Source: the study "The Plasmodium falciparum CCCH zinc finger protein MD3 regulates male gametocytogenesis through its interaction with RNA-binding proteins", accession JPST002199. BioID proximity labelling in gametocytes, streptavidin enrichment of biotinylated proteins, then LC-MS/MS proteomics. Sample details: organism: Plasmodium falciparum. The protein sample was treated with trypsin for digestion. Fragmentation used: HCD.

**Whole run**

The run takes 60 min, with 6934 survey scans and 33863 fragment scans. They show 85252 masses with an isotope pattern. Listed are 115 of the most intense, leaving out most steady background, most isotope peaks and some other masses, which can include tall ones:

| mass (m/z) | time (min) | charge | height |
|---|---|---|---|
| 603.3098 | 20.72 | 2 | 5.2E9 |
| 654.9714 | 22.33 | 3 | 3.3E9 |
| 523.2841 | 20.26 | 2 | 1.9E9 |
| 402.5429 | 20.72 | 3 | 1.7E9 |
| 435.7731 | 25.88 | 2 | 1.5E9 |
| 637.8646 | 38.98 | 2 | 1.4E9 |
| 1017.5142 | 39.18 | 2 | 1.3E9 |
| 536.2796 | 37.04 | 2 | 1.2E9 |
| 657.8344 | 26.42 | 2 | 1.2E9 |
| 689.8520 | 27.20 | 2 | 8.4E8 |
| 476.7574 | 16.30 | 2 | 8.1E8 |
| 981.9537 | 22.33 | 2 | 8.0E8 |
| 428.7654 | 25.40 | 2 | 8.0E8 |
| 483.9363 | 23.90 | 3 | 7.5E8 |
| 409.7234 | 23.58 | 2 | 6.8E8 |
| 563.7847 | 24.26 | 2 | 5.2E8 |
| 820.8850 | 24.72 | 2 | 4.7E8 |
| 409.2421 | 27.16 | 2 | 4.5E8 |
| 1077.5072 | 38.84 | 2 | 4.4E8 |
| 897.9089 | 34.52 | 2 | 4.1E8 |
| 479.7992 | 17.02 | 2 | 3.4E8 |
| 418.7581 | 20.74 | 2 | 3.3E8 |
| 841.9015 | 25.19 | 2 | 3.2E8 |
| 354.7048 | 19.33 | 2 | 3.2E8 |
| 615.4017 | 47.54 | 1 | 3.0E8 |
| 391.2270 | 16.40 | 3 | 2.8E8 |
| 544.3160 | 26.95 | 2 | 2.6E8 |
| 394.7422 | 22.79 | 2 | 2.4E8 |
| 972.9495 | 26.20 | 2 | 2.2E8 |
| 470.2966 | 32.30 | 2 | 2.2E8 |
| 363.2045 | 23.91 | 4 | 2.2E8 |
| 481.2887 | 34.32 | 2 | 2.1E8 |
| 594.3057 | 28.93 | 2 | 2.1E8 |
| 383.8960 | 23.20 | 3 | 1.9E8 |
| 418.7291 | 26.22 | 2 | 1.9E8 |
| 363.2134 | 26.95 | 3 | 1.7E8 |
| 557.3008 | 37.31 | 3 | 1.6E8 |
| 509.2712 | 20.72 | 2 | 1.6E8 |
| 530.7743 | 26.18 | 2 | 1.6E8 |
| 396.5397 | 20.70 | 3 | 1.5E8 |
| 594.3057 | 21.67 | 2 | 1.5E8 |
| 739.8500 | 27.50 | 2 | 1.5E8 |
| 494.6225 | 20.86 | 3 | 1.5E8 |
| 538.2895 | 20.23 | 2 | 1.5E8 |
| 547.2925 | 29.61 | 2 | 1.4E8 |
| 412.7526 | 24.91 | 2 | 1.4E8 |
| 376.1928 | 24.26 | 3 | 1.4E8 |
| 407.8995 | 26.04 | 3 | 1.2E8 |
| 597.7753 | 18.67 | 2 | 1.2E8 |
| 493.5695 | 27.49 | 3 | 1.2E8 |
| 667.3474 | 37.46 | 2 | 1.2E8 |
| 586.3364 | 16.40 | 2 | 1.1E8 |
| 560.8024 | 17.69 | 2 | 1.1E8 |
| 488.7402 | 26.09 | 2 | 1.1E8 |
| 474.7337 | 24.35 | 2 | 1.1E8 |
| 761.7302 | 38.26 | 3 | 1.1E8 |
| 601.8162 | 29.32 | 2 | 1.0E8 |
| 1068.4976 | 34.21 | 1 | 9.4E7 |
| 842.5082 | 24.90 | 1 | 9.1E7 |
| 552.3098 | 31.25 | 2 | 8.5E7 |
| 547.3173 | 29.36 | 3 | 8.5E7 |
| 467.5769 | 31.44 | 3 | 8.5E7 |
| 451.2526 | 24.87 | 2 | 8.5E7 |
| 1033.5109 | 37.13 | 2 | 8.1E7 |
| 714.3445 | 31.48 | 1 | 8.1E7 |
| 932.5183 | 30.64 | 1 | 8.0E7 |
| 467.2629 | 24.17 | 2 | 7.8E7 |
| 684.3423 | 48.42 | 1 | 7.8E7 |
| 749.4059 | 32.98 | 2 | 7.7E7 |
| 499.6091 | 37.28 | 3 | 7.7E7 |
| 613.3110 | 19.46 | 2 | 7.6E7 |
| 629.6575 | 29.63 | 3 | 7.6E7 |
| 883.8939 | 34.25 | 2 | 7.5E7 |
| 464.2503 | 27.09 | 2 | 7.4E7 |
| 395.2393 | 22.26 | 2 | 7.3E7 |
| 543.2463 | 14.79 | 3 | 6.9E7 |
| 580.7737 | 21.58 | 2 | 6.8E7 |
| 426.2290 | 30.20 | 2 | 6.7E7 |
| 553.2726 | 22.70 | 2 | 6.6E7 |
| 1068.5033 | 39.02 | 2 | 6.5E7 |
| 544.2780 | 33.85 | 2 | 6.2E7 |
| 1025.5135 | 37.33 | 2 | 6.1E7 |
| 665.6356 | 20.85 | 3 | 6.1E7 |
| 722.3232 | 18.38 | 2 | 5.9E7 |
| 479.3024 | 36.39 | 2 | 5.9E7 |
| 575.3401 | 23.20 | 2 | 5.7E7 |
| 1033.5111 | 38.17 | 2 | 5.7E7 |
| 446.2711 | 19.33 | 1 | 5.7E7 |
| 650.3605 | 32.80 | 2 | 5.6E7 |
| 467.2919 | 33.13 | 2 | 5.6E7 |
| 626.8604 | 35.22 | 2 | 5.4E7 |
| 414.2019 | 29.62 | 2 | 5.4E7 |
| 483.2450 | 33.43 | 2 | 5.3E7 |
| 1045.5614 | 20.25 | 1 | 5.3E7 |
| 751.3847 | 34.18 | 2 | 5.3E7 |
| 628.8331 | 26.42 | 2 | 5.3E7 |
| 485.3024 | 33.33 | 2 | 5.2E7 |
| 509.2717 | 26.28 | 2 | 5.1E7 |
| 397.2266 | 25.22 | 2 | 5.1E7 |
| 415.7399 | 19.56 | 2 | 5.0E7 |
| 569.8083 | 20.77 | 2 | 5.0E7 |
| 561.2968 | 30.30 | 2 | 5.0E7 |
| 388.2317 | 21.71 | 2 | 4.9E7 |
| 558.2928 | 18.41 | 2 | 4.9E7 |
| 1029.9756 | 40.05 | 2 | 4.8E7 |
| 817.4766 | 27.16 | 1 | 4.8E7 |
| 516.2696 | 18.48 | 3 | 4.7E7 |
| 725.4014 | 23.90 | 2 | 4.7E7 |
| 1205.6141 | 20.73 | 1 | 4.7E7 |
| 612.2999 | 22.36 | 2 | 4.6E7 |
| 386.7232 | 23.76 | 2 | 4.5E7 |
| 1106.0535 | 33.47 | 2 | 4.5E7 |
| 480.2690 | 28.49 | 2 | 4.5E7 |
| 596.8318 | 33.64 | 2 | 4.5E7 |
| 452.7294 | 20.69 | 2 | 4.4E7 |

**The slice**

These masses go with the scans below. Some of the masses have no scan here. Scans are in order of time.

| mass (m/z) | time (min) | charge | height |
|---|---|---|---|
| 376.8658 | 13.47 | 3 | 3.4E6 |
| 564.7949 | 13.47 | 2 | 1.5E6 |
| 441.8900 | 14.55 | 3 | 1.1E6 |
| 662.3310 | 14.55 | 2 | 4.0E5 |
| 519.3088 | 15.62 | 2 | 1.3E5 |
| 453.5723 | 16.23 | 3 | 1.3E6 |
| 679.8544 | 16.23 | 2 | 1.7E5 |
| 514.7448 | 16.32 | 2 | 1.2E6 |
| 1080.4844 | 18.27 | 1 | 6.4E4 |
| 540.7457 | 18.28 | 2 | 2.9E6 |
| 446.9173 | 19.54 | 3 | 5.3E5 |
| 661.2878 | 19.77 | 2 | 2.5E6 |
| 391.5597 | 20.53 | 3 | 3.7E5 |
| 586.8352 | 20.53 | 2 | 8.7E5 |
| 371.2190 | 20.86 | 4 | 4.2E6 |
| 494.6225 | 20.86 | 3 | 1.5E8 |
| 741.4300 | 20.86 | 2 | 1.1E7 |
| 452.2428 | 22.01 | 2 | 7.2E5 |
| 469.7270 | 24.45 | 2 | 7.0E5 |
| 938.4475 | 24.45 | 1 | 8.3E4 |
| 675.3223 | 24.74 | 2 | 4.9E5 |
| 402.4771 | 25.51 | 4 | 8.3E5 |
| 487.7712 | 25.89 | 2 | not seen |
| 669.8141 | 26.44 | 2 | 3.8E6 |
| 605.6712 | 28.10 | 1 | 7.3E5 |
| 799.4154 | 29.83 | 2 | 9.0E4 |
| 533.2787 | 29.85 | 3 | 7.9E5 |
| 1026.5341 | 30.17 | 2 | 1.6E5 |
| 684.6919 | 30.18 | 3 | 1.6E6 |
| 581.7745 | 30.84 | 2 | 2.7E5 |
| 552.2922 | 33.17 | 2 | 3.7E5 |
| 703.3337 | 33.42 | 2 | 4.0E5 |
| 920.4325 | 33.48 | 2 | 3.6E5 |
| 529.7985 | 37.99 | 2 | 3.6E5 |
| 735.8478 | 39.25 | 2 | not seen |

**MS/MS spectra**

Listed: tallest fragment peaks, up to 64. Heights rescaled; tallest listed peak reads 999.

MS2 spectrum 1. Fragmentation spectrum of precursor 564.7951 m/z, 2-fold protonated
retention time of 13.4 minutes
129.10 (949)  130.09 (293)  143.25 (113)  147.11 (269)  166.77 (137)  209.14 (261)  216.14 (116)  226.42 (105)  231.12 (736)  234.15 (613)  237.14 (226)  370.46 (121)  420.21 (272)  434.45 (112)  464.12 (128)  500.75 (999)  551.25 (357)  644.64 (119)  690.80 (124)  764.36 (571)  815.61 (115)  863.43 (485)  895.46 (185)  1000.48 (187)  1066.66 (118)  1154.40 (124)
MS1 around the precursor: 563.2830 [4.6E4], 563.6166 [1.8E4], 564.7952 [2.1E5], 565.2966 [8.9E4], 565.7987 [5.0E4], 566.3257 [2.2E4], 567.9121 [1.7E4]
Sequences that fit: {"KHVNVMGESK": 0.99}
Explained peaks: 500.75 [y9^2], 129.10 [y1-H2O], 234.15 [y2], 764.36 [y7], 863.43 [y8], 551.25 [y5], 130.09 [y1-NH3], 420.21 [y4], 147.11 [y1], 209.14 [internal-HV-CO], 237.14 [internal-HV], 1000.48 [y9], 216.14 [y2-H2O]

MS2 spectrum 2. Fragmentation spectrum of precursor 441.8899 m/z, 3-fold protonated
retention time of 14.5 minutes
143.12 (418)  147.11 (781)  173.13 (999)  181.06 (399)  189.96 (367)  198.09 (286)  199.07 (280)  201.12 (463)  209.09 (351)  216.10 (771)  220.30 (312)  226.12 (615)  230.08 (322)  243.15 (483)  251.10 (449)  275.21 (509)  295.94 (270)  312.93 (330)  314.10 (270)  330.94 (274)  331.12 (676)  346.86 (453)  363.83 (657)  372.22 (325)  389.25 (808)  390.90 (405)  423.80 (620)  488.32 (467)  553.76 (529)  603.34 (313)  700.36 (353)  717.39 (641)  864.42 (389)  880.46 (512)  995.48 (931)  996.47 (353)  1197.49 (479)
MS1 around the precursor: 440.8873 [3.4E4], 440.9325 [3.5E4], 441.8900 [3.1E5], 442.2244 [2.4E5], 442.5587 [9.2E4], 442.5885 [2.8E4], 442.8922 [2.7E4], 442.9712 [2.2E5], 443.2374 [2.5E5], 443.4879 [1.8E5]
Sequences that fit: {"LSQDYNDVNKK": 0.99}
Explained peaks: 173.13 [a2], 995.48 [y8], 389.25 [y3], 147.11 [y1], 216.10 [internal-SQ], 331.12 [internal-SQD], 717.39 [y6], 553.76 [y9-NH3^2], 880.46 [y7], 275.21 [y2], 243.15 [internal-NK], 488.32 [y4], 201.12 [b2], 700.36 [y6-NH3], 372.22 [y3-NH3], 230.08 [internal-ND], 603.34 [y5]

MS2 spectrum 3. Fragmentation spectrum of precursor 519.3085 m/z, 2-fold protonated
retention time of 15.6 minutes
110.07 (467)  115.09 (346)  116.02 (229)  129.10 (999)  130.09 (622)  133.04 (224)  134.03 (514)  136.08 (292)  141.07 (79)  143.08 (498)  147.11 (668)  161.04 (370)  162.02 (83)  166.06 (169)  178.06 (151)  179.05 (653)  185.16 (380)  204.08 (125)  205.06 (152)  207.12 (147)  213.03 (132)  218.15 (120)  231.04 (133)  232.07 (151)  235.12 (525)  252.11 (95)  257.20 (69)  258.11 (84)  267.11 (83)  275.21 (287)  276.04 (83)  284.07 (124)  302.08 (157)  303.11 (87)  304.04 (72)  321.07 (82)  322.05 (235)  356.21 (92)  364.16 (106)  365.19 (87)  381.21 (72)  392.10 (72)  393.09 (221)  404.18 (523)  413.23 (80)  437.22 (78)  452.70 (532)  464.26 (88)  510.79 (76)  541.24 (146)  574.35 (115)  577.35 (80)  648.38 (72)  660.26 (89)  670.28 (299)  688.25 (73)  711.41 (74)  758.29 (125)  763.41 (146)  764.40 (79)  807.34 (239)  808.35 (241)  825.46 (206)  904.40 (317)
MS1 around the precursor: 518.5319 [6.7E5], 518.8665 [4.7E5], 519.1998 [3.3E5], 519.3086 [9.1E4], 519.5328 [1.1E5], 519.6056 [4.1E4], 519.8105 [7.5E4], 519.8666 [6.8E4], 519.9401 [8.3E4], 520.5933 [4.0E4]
Sequences that fit: {"VINHLADKK": 0.99}
Explained peaks: 129.10 [y1-H2O], 147.11 [y1], 130.09 [y1-NH3], 110.07 [immonium H], 185.16 [a2], 275.21 [y2], 825.46 [y7], 763.41 [b7], 574.35 [y5], 356.21 [y6^2], 464.26 [b4], 365.19 [internal-INH], 413.23 [y7^2], 577.35 [b5], 437.22 [internal-HLAD], 510.79 [parent-NH3^2], 711.41 [y6], 648.38 [b6], 257.20 [y2-H2O]

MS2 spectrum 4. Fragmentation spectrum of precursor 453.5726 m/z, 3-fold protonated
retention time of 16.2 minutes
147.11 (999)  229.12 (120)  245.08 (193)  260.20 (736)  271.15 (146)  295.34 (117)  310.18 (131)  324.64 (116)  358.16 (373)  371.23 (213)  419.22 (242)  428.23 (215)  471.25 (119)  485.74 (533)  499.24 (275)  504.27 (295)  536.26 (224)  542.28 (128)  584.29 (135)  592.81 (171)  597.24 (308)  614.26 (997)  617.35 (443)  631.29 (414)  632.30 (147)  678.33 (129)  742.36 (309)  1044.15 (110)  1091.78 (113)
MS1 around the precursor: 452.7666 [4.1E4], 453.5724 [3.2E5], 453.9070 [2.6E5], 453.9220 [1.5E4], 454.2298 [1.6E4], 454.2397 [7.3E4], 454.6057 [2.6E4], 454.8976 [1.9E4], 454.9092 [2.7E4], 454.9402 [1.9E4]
Sequences that fit: {"NRNNDKLDELK": 0.99}
Explained peaks: 147.11 [y1], 614.26 [b5], 260.20 [y2], 485.74 [b8^2], 617.35 [y5], 358.16 [internal-LDE], 742.36 [b6], 597.24 [b5-NH3], 504.27 [y4], 499.24 [b4], 419.22 [b7-H2O^2], 428.23 [b7^2], 371.23 [y3-H2O], 245.08 [internal-DE], 271.15 [b2], 229.12 [internal-LD]

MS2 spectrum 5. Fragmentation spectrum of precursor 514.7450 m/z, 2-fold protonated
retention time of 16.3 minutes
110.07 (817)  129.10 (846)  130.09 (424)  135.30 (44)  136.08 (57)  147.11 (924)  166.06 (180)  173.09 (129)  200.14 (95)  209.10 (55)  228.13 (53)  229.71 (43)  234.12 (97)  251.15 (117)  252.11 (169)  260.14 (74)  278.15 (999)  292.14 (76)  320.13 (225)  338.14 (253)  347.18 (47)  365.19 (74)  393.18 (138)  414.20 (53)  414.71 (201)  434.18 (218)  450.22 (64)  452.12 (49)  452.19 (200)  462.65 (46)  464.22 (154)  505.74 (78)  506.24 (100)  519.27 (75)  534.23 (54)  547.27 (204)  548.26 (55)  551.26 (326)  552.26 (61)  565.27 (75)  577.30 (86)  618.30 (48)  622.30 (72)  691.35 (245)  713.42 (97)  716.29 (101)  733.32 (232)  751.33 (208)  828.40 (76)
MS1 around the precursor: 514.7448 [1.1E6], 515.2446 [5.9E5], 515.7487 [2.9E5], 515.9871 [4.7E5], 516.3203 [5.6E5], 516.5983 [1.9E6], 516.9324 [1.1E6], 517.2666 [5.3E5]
Sequences that fit: {"EAHNIADMK": 0.99}
Explained peaks: 278.15 [y2], 147.11 [y1], 129.10 [y1-H2O], 110.07 [immonium H], 130.09 [y1-NH3], 338.14 [b3], 691.35 [y6], 733.32 [b7-H2O], 320.13 [b3-H2O], 434.18 [b4-H2O], 751.33 [b7], 547.27 [b5-H2O], 414.71 [y7^2], 452.19 [b4], 252.11 [internal-HN], 464.22 [y4], 393.18 [y3], 173.09 [a2], 506.24 [parent-NH3^2], 200.14 [internal-NI-CO], 577.30 [y5], 505.74 [parent-H2O^2], 828.40 [y7], 565.27 [b5], 365.19 [internal-HNI], 260.14 [y2-H2O], 450.22 [y8^2], 209.10 [internal-AH], 228.13 [internal-NI], 414.20 [internal-NIAD], 618.30 [b6-H2O]

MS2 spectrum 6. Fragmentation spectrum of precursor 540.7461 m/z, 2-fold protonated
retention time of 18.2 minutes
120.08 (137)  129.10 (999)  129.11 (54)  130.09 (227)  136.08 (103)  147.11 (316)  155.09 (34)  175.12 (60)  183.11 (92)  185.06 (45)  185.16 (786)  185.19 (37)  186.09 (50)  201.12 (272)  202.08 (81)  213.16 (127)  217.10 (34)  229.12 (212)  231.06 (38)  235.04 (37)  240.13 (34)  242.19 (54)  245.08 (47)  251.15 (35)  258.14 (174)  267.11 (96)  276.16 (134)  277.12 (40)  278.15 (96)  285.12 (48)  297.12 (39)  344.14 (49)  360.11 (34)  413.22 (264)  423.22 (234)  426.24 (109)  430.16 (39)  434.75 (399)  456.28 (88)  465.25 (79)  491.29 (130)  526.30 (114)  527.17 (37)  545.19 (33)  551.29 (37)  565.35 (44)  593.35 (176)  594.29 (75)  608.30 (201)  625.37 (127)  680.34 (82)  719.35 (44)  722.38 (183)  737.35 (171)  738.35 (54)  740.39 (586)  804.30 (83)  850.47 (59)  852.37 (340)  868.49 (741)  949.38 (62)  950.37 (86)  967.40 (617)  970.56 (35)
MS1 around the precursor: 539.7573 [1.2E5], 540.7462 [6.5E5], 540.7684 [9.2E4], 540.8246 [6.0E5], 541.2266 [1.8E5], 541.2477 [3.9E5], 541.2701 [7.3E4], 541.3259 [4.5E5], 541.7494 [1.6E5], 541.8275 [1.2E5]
Sequences that fit: {"IDDEGQFEK": 0.99}
Explained peaks: 129.10 [y1-H2O], 967.40 [y8], 852.37 [y7], 147.11 [y1], 201.12 [a2], 423.22 [y3], 130.09 [y1-NH3], 229.12 [b2], 608.30 [y5], 258.14 [y2-H2O], 737.35 [y6], 120.08 [immonium F], 276.16 [y2], 950.37 [y8-NH3], 949.38 [y8-H2O], 344.14 [b3], 430.16 [internal-DEGQ], 551.29 [y4], 360.11 [internal-DDE]
Probable second peptide in the scan: VIKDVLHEK/2 at m/z 540.82, with 213.16 [b2], 413.22 [y3], 456.28 [b4], 526.30 [y4], 625.37 [y5], 740.39 [y6], 868.49 [y7]

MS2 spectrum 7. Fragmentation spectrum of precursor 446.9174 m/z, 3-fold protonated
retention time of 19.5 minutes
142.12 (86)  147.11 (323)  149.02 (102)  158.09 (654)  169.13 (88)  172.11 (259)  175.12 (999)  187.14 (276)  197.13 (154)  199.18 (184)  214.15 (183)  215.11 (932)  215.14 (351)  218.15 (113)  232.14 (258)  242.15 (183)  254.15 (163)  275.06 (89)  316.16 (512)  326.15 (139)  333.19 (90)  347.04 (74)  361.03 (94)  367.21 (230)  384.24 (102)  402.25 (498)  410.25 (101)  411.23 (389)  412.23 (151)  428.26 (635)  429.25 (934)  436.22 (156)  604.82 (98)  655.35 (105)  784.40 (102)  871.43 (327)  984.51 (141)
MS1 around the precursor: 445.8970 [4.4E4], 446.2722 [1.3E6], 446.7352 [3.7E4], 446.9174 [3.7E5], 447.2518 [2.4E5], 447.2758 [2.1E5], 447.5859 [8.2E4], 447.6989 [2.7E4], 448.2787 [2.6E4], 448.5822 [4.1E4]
Sequences that fit: {"IQLLSEEHNKK": 0.99}
Explained peaks: 871.43 [y7], 147.11 [y1], 214.15 [a2], 242.15 [b2], 436.22 [y7^2], 984.51 [y8], 655.35 [y5], 784.40 [y6], 604.82 [y10-NH3^2]

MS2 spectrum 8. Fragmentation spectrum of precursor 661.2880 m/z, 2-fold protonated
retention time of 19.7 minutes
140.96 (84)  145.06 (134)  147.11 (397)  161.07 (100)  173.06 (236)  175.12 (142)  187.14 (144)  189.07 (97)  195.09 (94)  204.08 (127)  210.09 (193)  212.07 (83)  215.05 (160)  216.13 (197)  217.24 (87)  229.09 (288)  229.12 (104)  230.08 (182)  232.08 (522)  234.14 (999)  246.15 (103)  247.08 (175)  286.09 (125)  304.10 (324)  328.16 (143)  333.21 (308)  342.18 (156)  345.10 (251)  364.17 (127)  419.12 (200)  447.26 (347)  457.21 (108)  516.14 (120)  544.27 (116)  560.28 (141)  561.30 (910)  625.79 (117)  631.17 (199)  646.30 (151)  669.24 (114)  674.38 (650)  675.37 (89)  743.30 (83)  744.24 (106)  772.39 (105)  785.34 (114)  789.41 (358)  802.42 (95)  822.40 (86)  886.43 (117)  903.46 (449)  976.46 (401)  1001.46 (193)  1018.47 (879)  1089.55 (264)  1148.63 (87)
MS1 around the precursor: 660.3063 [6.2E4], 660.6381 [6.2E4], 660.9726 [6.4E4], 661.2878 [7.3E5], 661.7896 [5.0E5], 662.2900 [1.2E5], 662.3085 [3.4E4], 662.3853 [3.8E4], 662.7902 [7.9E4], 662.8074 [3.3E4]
Sequences that fit: {"DGMDNDINNVSK": 0.99}
Explained peaks: 234.14 [y2], 561.30 [y5], 1018.47 [y9], 674.38 [y6], 903.46 [y8], 147.11 [y1], 789.41 [y7], 447.26 [y4], 304.10 [b3], 333.21 [y3], 229.09 [internal-NN], 345.10 [internal-DND], 173.06 [b2], 419.12 [b4], 631.17 [b6-NH3], 216.13 [y2-H2O], 1001.46 [y9-NH3], 230.08 [internal-DN], 247.08 [internal-MD], 342.18 [internal-INN], 328.16 [internal-NNV], 145.06 [a2], 286.09 [b3-H2O], 516.14 [b5-NH3], 886.43 [y8-NH3], 544.27 [y5-NH3], 744.24 [b7-NH3], 772.39 [y7-NH3], 229.12 [internal-DI], 161.07 [internal-GM-CO], 189.07 [internal-GM]

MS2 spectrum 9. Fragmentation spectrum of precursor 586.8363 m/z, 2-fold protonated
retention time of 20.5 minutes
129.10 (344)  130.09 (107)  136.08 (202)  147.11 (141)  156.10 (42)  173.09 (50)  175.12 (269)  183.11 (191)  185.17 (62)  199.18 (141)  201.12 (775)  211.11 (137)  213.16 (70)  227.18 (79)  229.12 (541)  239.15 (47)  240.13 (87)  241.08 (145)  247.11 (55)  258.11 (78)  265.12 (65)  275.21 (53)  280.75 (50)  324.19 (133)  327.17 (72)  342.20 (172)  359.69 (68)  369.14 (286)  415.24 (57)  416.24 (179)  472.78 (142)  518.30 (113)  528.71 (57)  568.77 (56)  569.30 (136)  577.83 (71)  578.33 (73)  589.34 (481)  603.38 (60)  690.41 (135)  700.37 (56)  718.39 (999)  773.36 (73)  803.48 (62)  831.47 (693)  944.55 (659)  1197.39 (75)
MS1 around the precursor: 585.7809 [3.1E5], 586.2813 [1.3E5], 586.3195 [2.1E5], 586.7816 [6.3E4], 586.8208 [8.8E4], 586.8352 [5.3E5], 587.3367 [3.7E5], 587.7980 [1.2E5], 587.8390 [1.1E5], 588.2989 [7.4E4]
Sequences that fit: {"EVLLEANTKR": 0.99}
Explained peaks: 718.39 [y6], 201.12 [a2], 831.47 [y7], 944.55 [y8], 229.12 [b2], 589.34 [y5], 175.12 [y1], 416.24 [y7^2], 342.20 [b3], 472.78 [y8^2], 199.18 [internal-LL-CO], 211.11 [b2-H2O], 324.19 [b3-H2O], 518.30 [y4], 227.18 [internal-LL], 578.33 [parent-NH3^2], 577.83 [parent-H2O^2], 213.16 [internal-VL], 359.69 [y6^2], 185.17 [internal-VL-CO], 700.37 [y6-H2O]

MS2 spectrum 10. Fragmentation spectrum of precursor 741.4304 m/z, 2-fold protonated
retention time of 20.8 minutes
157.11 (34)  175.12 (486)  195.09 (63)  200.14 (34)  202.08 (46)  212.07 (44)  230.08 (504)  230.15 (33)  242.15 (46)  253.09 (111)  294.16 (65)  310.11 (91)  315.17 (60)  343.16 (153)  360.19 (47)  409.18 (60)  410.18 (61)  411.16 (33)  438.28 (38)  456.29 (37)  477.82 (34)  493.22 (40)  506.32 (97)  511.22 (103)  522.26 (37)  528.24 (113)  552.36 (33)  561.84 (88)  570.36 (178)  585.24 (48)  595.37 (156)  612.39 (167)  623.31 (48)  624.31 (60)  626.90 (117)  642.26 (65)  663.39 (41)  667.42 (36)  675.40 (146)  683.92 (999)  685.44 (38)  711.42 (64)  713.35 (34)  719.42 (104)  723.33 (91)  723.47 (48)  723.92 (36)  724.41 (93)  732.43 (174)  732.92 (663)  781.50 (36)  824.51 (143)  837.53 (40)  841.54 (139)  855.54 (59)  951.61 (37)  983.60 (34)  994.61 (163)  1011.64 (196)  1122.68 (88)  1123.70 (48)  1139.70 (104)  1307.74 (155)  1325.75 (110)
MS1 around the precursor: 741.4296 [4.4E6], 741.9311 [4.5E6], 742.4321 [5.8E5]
Sequences that fit: {"DNIQGITKPAIRR": 0.99}
Explained peaks: 683.92 [y12^2], 732.92 [parent-NH3^2], 230.08 [b2], 175.12 [y1], 1011.64 [y9], 570.36 [y10^2], 732.43 [parent-H2O^2], 612.39 [y5], 994.61 [y9-NH3], 595.37 [y5-NH3], 1307.74 [b12], 343.16 [b3], 675.40 [y12-NH3^2], 824.51 [y7-NH3], 841.54 [y7], 626.90 [y11^2], 528.24 [b5], 1139.70 [y10], 511.22 [b5-NH3], 506.32 [y9^2], 1122.68 [y10-NH3], 561.84 [y10-NH3^2], 315.17 [a3], 623.31 [b6-H2O], 723.47 [y6-NH3], 242.15 [internal-IQ], 202.08 [a2], 212.07 [b2-H2O], 438.28 [internal-PAIR], 477.82 [y8^2], 157.11 [y1-H2O], 230.15 [internal-TK]

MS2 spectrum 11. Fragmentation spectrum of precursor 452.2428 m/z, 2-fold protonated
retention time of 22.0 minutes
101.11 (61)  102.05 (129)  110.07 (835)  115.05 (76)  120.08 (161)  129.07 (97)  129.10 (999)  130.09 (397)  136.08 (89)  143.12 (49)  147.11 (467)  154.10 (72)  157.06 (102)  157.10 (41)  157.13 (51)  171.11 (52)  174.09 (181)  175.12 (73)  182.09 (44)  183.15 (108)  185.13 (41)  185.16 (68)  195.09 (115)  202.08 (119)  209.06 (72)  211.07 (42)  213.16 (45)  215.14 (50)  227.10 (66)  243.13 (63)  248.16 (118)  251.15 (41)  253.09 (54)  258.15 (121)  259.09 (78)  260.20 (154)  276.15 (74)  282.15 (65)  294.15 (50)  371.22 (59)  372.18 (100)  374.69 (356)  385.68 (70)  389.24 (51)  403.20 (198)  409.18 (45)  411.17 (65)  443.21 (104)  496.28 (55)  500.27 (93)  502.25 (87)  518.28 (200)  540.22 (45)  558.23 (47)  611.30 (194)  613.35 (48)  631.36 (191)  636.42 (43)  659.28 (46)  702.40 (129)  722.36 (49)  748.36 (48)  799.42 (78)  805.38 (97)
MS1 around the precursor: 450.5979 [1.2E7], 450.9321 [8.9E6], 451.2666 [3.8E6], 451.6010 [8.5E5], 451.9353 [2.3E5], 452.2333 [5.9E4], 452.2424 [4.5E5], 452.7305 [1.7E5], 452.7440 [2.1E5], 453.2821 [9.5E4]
Sequences that fit: {"NSALEEIK": 0.95}
Explained peaks: 129.10 [y1-H2O], 147.11 [y1], 130.09 [y1-NH3], 518.28 [y4], 631.36 [y5], 174.09 [a2], 260.20 [y2], 702.40 [y6], 102.05 [immonium E], 202.08 [b2], 443.21 [internal-ALEE], 372.18 [internal-LEE], 500.27 [y4-H2O], 101.11 [immonium K], 389.24 [y3]

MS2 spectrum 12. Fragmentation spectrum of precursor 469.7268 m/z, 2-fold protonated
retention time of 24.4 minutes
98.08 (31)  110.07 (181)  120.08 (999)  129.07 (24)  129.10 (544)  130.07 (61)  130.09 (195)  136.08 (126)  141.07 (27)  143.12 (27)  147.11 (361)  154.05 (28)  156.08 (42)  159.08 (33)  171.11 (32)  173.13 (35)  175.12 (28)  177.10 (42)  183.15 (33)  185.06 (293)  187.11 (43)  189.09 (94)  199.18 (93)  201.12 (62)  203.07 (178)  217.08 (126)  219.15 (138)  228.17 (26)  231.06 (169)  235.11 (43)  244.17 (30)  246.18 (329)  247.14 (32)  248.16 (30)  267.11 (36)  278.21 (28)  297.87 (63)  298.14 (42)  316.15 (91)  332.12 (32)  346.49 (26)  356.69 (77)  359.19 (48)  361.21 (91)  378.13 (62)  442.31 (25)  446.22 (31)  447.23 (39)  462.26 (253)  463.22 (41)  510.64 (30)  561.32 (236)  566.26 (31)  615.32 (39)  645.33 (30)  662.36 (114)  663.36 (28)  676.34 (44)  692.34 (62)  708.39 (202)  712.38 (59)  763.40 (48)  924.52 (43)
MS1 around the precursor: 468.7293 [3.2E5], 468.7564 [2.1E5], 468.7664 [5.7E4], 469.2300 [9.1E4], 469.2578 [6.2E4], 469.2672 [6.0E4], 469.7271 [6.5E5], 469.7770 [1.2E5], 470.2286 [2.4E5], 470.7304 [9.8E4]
Sequences that fit: {"DDFVTDVK": 0.99}
Explained peaks: 120.08 [immonium F], 129.10 [y1-H2O], 147.11 [y1], 246.18 [y2], 462.26 [y4], 561.32 [y5], 708.39 [y6], 130.09 [y1-NH3], 203.07 [a2], 231.06 [b2], 219.15 [internal-FV-CO], 217.08 [internal-TD], 189.09 [internal-TD-CO], 316.15 [internal-VTD], 361.21 [y3], 378.13 [b3], 201.12 [internal-VT], 298.14 [internal-VTD-H2O], 463.22 [internal-DFVT], 173.13 [internal-VT-CO], 247.14 [internal-FV]

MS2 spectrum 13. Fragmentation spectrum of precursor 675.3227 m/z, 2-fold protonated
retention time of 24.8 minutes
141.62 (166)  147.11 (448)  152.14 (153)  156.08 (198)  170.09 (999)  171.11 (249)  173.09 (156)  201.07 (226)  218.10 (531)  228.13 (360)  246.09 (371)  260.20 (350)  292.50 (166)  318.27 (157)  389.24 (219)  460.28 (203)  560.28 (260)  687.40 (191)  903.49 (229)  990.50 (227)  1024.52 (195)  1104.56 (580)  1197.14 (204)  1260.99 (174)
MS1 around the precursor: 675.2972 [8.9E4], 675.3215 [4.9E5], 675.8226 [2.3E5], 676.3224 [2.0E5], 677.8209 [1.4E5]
Sequences that fit: {"NMNSSENLAELK": 0.99}
Explained peaks: 1104.56 [y10], 218.10 [a2], 147.11 [y1], 246.09 [b2], 228.13 [internal-NL], 260.20 [y2], 903.49 [y8], 990.50 [y9], 389.24 [y3], 460.28 [y4], 687.40 [y6]

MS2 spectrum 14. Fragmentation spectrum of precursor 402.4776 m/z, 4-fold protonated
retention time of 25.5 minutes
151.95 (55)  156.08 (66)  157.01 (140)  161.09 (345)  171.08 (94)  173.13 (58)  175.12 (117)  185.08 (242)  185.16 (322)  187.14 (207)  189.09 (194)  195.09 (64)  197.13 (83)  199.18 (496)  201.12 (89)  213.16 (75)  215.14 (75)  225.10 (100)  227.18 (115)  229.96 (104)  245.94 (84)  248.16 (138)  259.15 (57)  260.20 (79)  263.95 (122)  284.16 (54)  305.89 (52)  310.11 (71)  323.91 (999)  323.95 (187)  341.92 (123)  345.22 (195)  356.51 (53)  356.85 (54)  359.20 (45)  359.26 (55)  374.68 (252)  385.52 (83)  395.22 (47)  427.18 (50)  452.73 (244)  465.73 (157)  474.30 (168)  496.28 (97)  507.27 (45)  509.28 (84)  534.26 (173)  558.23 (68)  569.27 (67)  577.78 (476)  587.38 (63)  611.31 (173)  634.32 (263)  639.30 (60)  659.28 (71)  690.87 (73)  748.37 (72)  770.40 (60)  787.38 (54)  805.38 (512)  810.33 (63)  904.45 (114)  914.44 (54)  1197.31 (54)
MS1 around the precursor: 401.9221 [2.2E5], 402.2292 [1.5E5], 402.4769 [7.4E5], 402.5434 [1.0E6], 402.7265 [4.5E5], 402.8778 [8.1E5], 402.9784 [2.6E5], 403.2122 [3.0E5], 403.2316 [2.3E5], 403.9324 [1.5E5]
Sequences that fit: {"IILISHC[+57.0215]GRPDGLR": 0.99}
Explained peaks: 199.18 [a2], 577.78 [y10^2], 634.32 [y11^2], 345.22 [y3], 534.26 [y9^2], 465.73 [y8^2], 175.12 [y1], 227.18 [b2], 385.52 [y10^3], 690.87 [y12^2], 569.27 [y10-NH3^2], 356.85 [y9^3 13C], 356.51 [y9^3]
Probable second peptide in the scan: STLVGHDTFTK/3 at m/z 402.54, with 189.09 [b2], 248.16 [y2], 496.28 [y4], 611.31 [y5], 805.38 [y7], 904.45 [y8]

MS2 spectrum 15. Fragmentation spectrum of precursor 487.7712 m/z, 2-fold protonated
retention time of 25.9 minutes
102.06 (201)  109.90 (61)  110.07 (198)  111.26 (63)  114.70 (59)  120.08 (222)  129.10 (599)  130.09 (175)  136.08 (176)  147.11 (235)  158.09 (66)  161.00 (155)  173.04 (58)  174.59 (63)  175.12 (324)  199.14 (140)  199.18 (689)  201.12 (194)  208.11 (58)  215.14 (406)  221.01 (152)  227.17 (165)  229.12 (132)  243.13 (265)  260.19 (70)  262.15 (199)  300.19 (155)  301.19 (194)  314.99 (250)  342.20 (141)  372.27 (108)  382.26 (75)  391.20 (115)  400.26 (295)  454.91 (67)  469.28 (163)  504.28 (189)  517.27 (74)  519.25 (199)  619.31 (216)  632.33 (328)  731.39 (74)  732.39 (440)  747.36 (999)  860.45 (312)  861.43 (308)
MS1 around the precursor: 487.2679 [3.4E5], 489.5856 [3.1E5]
Sequences that fit: {"LLDLQESR via the M+1 peak": 0.90, "ILDQITDR via the M+1 peak": 0.10}
Explained peaks (top candidate): 747.36 [y6], 199.18 [a2], 632.33 [y5], 175.12 [y1], 860.45 [y7], 102.06 [immonium E], 519.25 [y4], 262.15 [y2], 227.17 [b2], 342.20 [b3], 391.20 [y3], 158.09 [y1-NH3]

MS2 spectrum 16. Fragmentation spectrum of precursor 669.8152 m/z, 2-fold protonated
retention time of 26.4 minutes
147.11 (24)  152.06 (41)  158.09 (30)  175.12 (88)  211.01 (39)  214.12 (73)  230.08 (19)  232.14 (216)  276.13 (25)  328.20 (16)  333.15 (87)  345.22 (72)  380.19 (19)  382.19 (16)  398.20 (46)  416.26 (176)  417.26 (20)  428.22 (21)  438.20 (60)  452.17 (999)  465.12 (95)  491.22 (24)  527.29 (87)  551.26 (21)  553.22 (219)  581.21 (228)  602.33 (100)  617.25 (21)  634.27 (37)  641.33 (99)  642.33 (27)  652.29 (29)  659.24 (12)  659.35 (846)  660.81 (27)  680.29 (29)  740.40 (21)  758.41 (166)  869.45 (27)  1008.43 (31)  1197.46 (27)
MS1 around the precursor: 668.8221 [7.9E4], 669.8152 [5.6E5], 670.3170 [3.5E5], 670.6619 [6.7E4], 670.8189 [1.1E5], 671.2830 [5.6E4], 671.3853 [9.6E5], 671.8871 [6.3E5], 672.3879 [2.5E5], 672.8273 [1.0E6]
Sequences that fit: {"C[+57.0215]SEGFRLAADGR": 0.35, "GDSWSSRM[+15.9949]ALGR": 0.15}
Explained peaks (top candidate): 581.21 [b5], 232.14 [y2], 758.41 [y7], 602.33 [y6], 175.12 [y1], 158.09 [y1-NH3], 660.81 [parent-H2O^2], 417.26 [internal-FRL]

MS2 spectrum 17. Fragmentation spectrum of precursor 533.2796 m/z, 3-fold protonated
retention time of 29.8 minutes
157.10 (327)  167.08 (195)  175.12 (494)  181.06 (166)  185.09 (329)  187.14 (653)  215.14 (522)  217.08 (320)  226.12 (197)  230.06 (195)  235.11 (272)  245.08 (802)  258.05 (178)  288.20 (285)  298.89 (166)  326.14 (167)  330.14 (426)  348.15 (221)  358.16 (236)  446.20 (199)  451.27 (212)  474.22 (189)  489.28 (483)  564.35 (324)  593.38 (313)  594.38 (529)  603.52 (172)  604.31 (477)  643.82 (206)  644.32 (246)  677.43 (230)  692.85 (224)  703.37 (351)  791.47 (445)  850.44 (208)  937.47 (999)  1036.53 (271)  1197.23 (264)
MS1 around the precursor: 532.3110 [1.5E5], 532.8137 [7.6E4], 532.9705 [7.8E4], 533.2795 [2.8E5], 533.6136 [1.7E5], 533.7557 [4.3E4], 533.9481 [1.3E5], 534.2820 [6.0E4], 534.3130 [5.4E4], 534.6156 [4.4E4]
Sequences that fit: {"ITPSYVSFVDGERK": 0.99}
Explained peaks: 937.47 [y8], 187.14 [a2], 215.14 [b2], 489.28 [y4], 604.31 [y5], 330.14 [internal-PSY-H2O], 703.37 [y6], 1036.53 [y9], 644.32 [y11^2 13C], 348.15 [internal-PSY], 850.44 [y7], 643.82 [y11^2]

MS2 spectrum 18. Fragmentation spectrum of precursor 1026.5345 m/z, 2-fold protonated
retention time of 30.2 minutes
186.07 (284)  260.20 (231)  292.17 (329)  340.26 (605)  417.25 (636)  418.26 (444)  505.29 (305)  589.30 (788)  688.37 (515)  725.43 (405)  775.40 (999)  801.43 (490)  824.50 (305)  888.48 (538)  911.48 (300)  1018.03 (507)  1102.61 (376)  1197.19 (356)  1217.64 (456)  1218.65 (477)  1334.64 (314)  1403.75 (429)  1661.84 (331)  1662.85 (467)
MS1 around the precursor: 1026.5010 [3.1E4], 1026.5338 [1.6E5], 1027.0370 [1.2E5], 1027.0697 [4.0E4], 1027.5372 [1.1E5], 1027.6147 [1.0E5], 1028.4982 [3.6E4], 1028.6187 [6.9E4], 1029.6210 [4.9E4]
Sequences that fit: {"VYKNGSSVDTLLGANDSALK": 0.90}
Explained peaks: 775.40 [y8], 888.48 [y9], 1018.03 [parent-NH3^2], 1662.85 [y17 13C], 1217.64 [y12], 418.26 [y4], 1403.75 [y14], 1102.61 [y11], 1661.84 [y17], 292.17 [internal-YK], 505.29 [b4], 260.20 [y2]

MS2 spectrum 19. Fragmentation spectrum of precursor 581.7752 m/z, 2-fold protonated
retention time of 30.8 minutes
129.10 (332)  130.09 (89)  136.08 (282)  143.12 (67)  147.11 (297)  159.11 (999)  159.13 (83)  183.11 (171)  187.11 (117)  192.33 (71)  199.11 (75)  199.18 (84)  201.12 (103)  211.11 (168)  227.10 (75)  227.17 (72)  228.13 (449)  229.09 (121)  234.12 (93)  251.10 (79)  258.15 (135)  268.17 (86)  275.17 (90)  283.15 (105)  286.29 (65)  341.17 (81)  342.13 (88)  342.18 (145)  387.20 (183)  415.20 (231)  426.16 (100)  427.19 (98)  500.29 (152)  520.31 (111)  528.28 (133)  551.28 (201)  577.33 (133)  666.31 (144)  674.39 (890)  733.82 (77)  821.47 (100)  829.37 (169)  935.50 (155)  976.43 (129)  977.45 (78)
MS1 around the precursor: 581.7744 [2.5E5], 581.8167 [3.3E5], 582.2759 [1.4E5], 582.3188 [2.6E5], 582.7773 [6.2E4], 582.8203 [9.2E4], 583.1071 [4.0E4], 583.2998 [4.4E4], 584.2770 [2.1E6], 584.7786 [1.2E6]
Sequences that fit: {"SVFYDFEQK": 0.99}
Explained peaks: 159.11 [a2], 129.10 [y1-H2O], 147.11 [y1], 136.08 [immonium Y], 415.20 [y6^2], 551.28 [y4], 829.37 [y6], 666.31 [y5], 258.15 [y2-NH3], 976.43 [y7], 187.11 [b2], 426.16 [internal-FYD], 275.17 [y2], 130.09 [y1-NH3]
Probable second peptide in the scan: LNNFPGPYIK/2 at m/z 581.82, with 228.13 [b2], 342.18 [b3], 520.31 [y4], 674.39 [y6], 935.50 [y8]

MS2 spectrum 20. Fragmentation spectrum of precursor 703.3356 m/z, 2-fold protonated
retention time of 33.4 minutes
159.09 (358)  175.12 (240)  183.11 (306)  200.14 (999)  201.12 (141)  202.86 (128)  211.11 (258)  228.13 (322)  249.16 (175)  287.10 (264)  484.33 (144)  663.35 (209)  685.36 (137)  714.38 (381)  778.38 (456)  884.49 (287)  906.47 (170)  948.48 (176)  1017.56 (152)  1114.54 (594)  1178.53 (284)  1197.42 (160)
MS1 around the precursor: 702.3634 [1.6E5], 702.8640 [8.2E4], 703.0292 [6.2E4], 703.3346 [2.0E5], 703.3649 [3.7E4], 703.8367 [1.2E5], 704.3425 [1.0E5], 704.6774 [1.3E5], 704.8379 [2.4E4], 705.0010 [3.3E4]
Sequences that fit: {"NLDDGIDDIM[+15.9949]LR": 0.90}
Explained peaks: 200.14 [a2], 1114.54 [y10-CH4SO], 778.38 [y6], 714.38 [y6-CH4SO], 228.13 [b2], 884.49 [y8-CH4SO], 1178.53 [y10], 211.11 [b2-NH3], 175.12 [y1], 663.35 [y5], 948.48 [y8], 484.33 [y4-CH4SO]

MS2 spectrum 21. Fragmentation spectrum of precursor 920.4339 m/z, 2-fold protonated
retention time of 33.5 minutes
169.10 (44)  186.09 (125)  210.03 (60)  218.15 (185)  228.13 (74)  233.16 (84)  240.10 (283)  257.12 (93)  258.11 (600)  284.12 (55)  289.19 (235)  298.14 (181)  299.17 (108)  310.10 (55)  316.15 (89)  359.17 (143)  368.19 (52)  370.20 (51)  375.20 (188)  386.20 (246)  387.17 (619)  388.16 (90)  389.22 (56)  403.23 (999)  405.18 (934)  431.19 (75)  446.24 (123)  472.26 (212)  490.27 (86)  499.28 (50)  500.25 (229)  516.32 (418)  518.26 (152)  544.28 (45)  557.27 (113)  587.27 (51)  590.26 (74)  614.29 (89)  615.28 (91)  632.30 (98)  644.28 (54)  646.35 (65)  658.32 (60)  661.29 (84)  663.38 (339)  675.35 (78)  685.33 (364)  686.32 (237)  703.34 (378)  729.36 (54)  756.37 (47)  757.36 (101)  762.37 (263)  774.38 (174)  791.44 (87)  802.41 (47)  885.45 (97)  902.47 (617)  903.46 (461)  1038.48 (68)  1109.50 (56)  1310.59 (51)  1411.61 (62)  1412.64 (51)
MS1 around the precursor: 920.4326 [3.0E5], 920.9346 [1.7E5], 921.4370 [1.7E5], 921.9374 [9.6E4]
Sequences that fit: {"VSEITNSAFEPANMMAK": 0.90}
Explained peaks: 762.37 [y7], 218.15 [y2], 298.14 [b3-H2O], 316.15 [b3], 1038.48 [y9], 1310.59 [y12], 169.10 [b2-H2O]

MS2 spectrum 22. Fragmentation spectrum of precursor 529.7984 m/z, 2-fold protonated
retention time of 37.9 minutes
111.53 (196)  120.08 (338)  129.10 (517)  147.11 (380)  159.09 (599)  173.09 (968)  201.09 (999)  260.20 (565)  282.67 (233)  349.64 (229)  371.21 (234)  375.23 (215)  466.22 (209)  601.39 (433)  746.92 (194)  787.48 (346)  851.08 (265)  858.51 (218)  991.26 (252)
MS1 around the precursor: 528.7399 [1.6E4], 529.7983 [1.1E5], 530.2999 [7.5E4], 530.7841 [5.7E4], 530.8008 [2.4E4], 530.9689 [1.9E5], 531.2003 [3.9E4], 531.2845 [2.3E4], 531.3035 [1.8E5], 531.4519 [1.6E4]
Sequences that fit: {"AEAWIIDIK": 0.99}
Explained peaks: 201.09 [b2], 173.09 [a2], 159.09 [immonium W], 260.20 [y2], 129.10 [y1-H2O], 601.39 [y5], 147.11 [y1], 787.48 [y6], 371.21 [internal-AWI], 858.51 [y7], 375.23 [y3]

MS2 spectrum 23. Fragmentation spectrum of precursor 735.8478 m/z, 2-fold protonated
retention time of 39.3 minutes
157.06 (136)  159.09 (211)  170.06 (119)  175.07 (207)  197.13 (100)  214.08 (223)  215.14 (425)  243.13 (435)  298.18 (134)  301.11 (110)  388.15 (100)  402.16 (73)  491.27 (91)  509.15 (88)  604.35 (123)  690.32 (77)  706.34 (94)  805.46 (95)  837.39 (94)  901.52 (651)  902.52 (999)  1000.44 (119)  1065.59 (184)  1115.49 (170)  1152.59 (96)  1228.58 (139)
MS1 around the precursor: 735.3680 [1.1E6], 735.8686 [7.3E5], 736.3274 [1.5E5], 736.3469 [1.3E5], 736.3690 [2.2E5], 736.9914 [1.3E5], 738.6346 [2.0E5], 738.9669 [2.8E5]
Sequences that fit: {"LELDYMDIEAMK": 0.90}
Explained peaks: 243.13 [b2], 215.14 [a2], 1115.49 [y9], 1228.58 [y10], 1000.44 [y8], 706.34 [y6], 837.39 [y7]

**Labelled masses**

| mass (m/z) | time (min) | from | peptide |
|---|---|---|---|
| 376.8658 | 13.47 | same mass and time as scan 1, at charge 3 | KHVNVMGESK |
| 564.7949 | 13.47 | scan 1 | KHVNVMGESK |
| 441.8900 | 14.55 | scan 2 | LSQDYNDVNKK |
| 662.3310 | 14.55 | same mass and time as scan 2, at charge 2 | LSQDYNDVNKK |
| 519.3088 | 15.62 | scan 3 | VINHLADKK |
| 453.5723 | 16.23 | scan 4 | NRNNDKLDELK |
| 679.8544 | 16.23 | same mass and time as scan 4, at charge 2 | NRNNDKLDELK |
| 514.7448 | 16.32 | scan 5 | EAHNIADMK |
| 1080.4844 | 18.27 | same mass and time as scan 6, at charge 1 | IDDEGQFEK |
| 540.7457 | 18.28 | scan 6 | IDDEGQFEK |
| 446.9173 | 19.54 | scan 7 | IQLLSEEHNKK |
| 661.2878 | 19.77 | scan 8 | DGMDNDINNVSK |
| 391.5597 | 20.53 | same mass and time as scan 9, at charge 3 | EVLLEANTKR |
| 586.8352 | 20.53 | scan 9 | EVLLEANTKR |
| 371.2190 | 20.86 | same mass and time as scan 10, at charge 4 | DNIQGITKPAIRR |
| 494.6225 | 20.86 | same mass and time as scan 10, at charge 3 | DNIQGITKPAIRR |
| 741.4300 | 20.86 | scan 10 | DNIQGITKPAIRR |
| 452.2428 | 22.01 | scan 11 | NSALEEIK |
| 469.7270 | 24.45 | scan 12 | DDFVTDVK |
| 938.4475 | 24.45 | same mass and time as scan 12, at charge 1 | DDFVTDVK |
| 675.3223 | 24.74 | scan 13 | NMNSSENLAELK |
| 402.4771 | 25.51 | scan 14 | IILISHC[+57.0215]GRPDGLR |
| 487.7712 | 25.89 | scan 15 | LLDLQESR via the M+1 peak |
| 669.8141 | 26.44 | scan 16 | C[+57.0215]SEGFRLAADGR (only a guess) |
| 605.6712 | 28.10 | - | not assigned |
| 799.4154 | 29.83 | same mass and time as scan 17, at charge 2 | ITPSYVSFVDGERK |
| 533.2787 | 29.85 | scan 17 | ITPSYVSFVDGERK |
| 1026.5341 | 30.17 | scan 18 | VYKNGSSVDTLLGANDSALK |
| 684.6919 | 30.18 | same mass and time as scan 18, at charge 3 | VYKNGSSVDTLLGANDSALK |
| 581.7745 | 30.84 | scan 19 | SVFYDFEQK |
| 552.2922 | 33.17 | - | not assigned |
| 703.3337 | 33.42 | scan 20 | NLDDGIDDIM[+15.9949]LR |
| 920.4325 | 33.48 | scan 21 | VSEITNSAFEPANMMAK |
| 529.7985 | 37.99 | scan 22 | AEAWIIDIK |
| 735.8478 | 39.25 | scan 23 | LELDYMDIEAMK |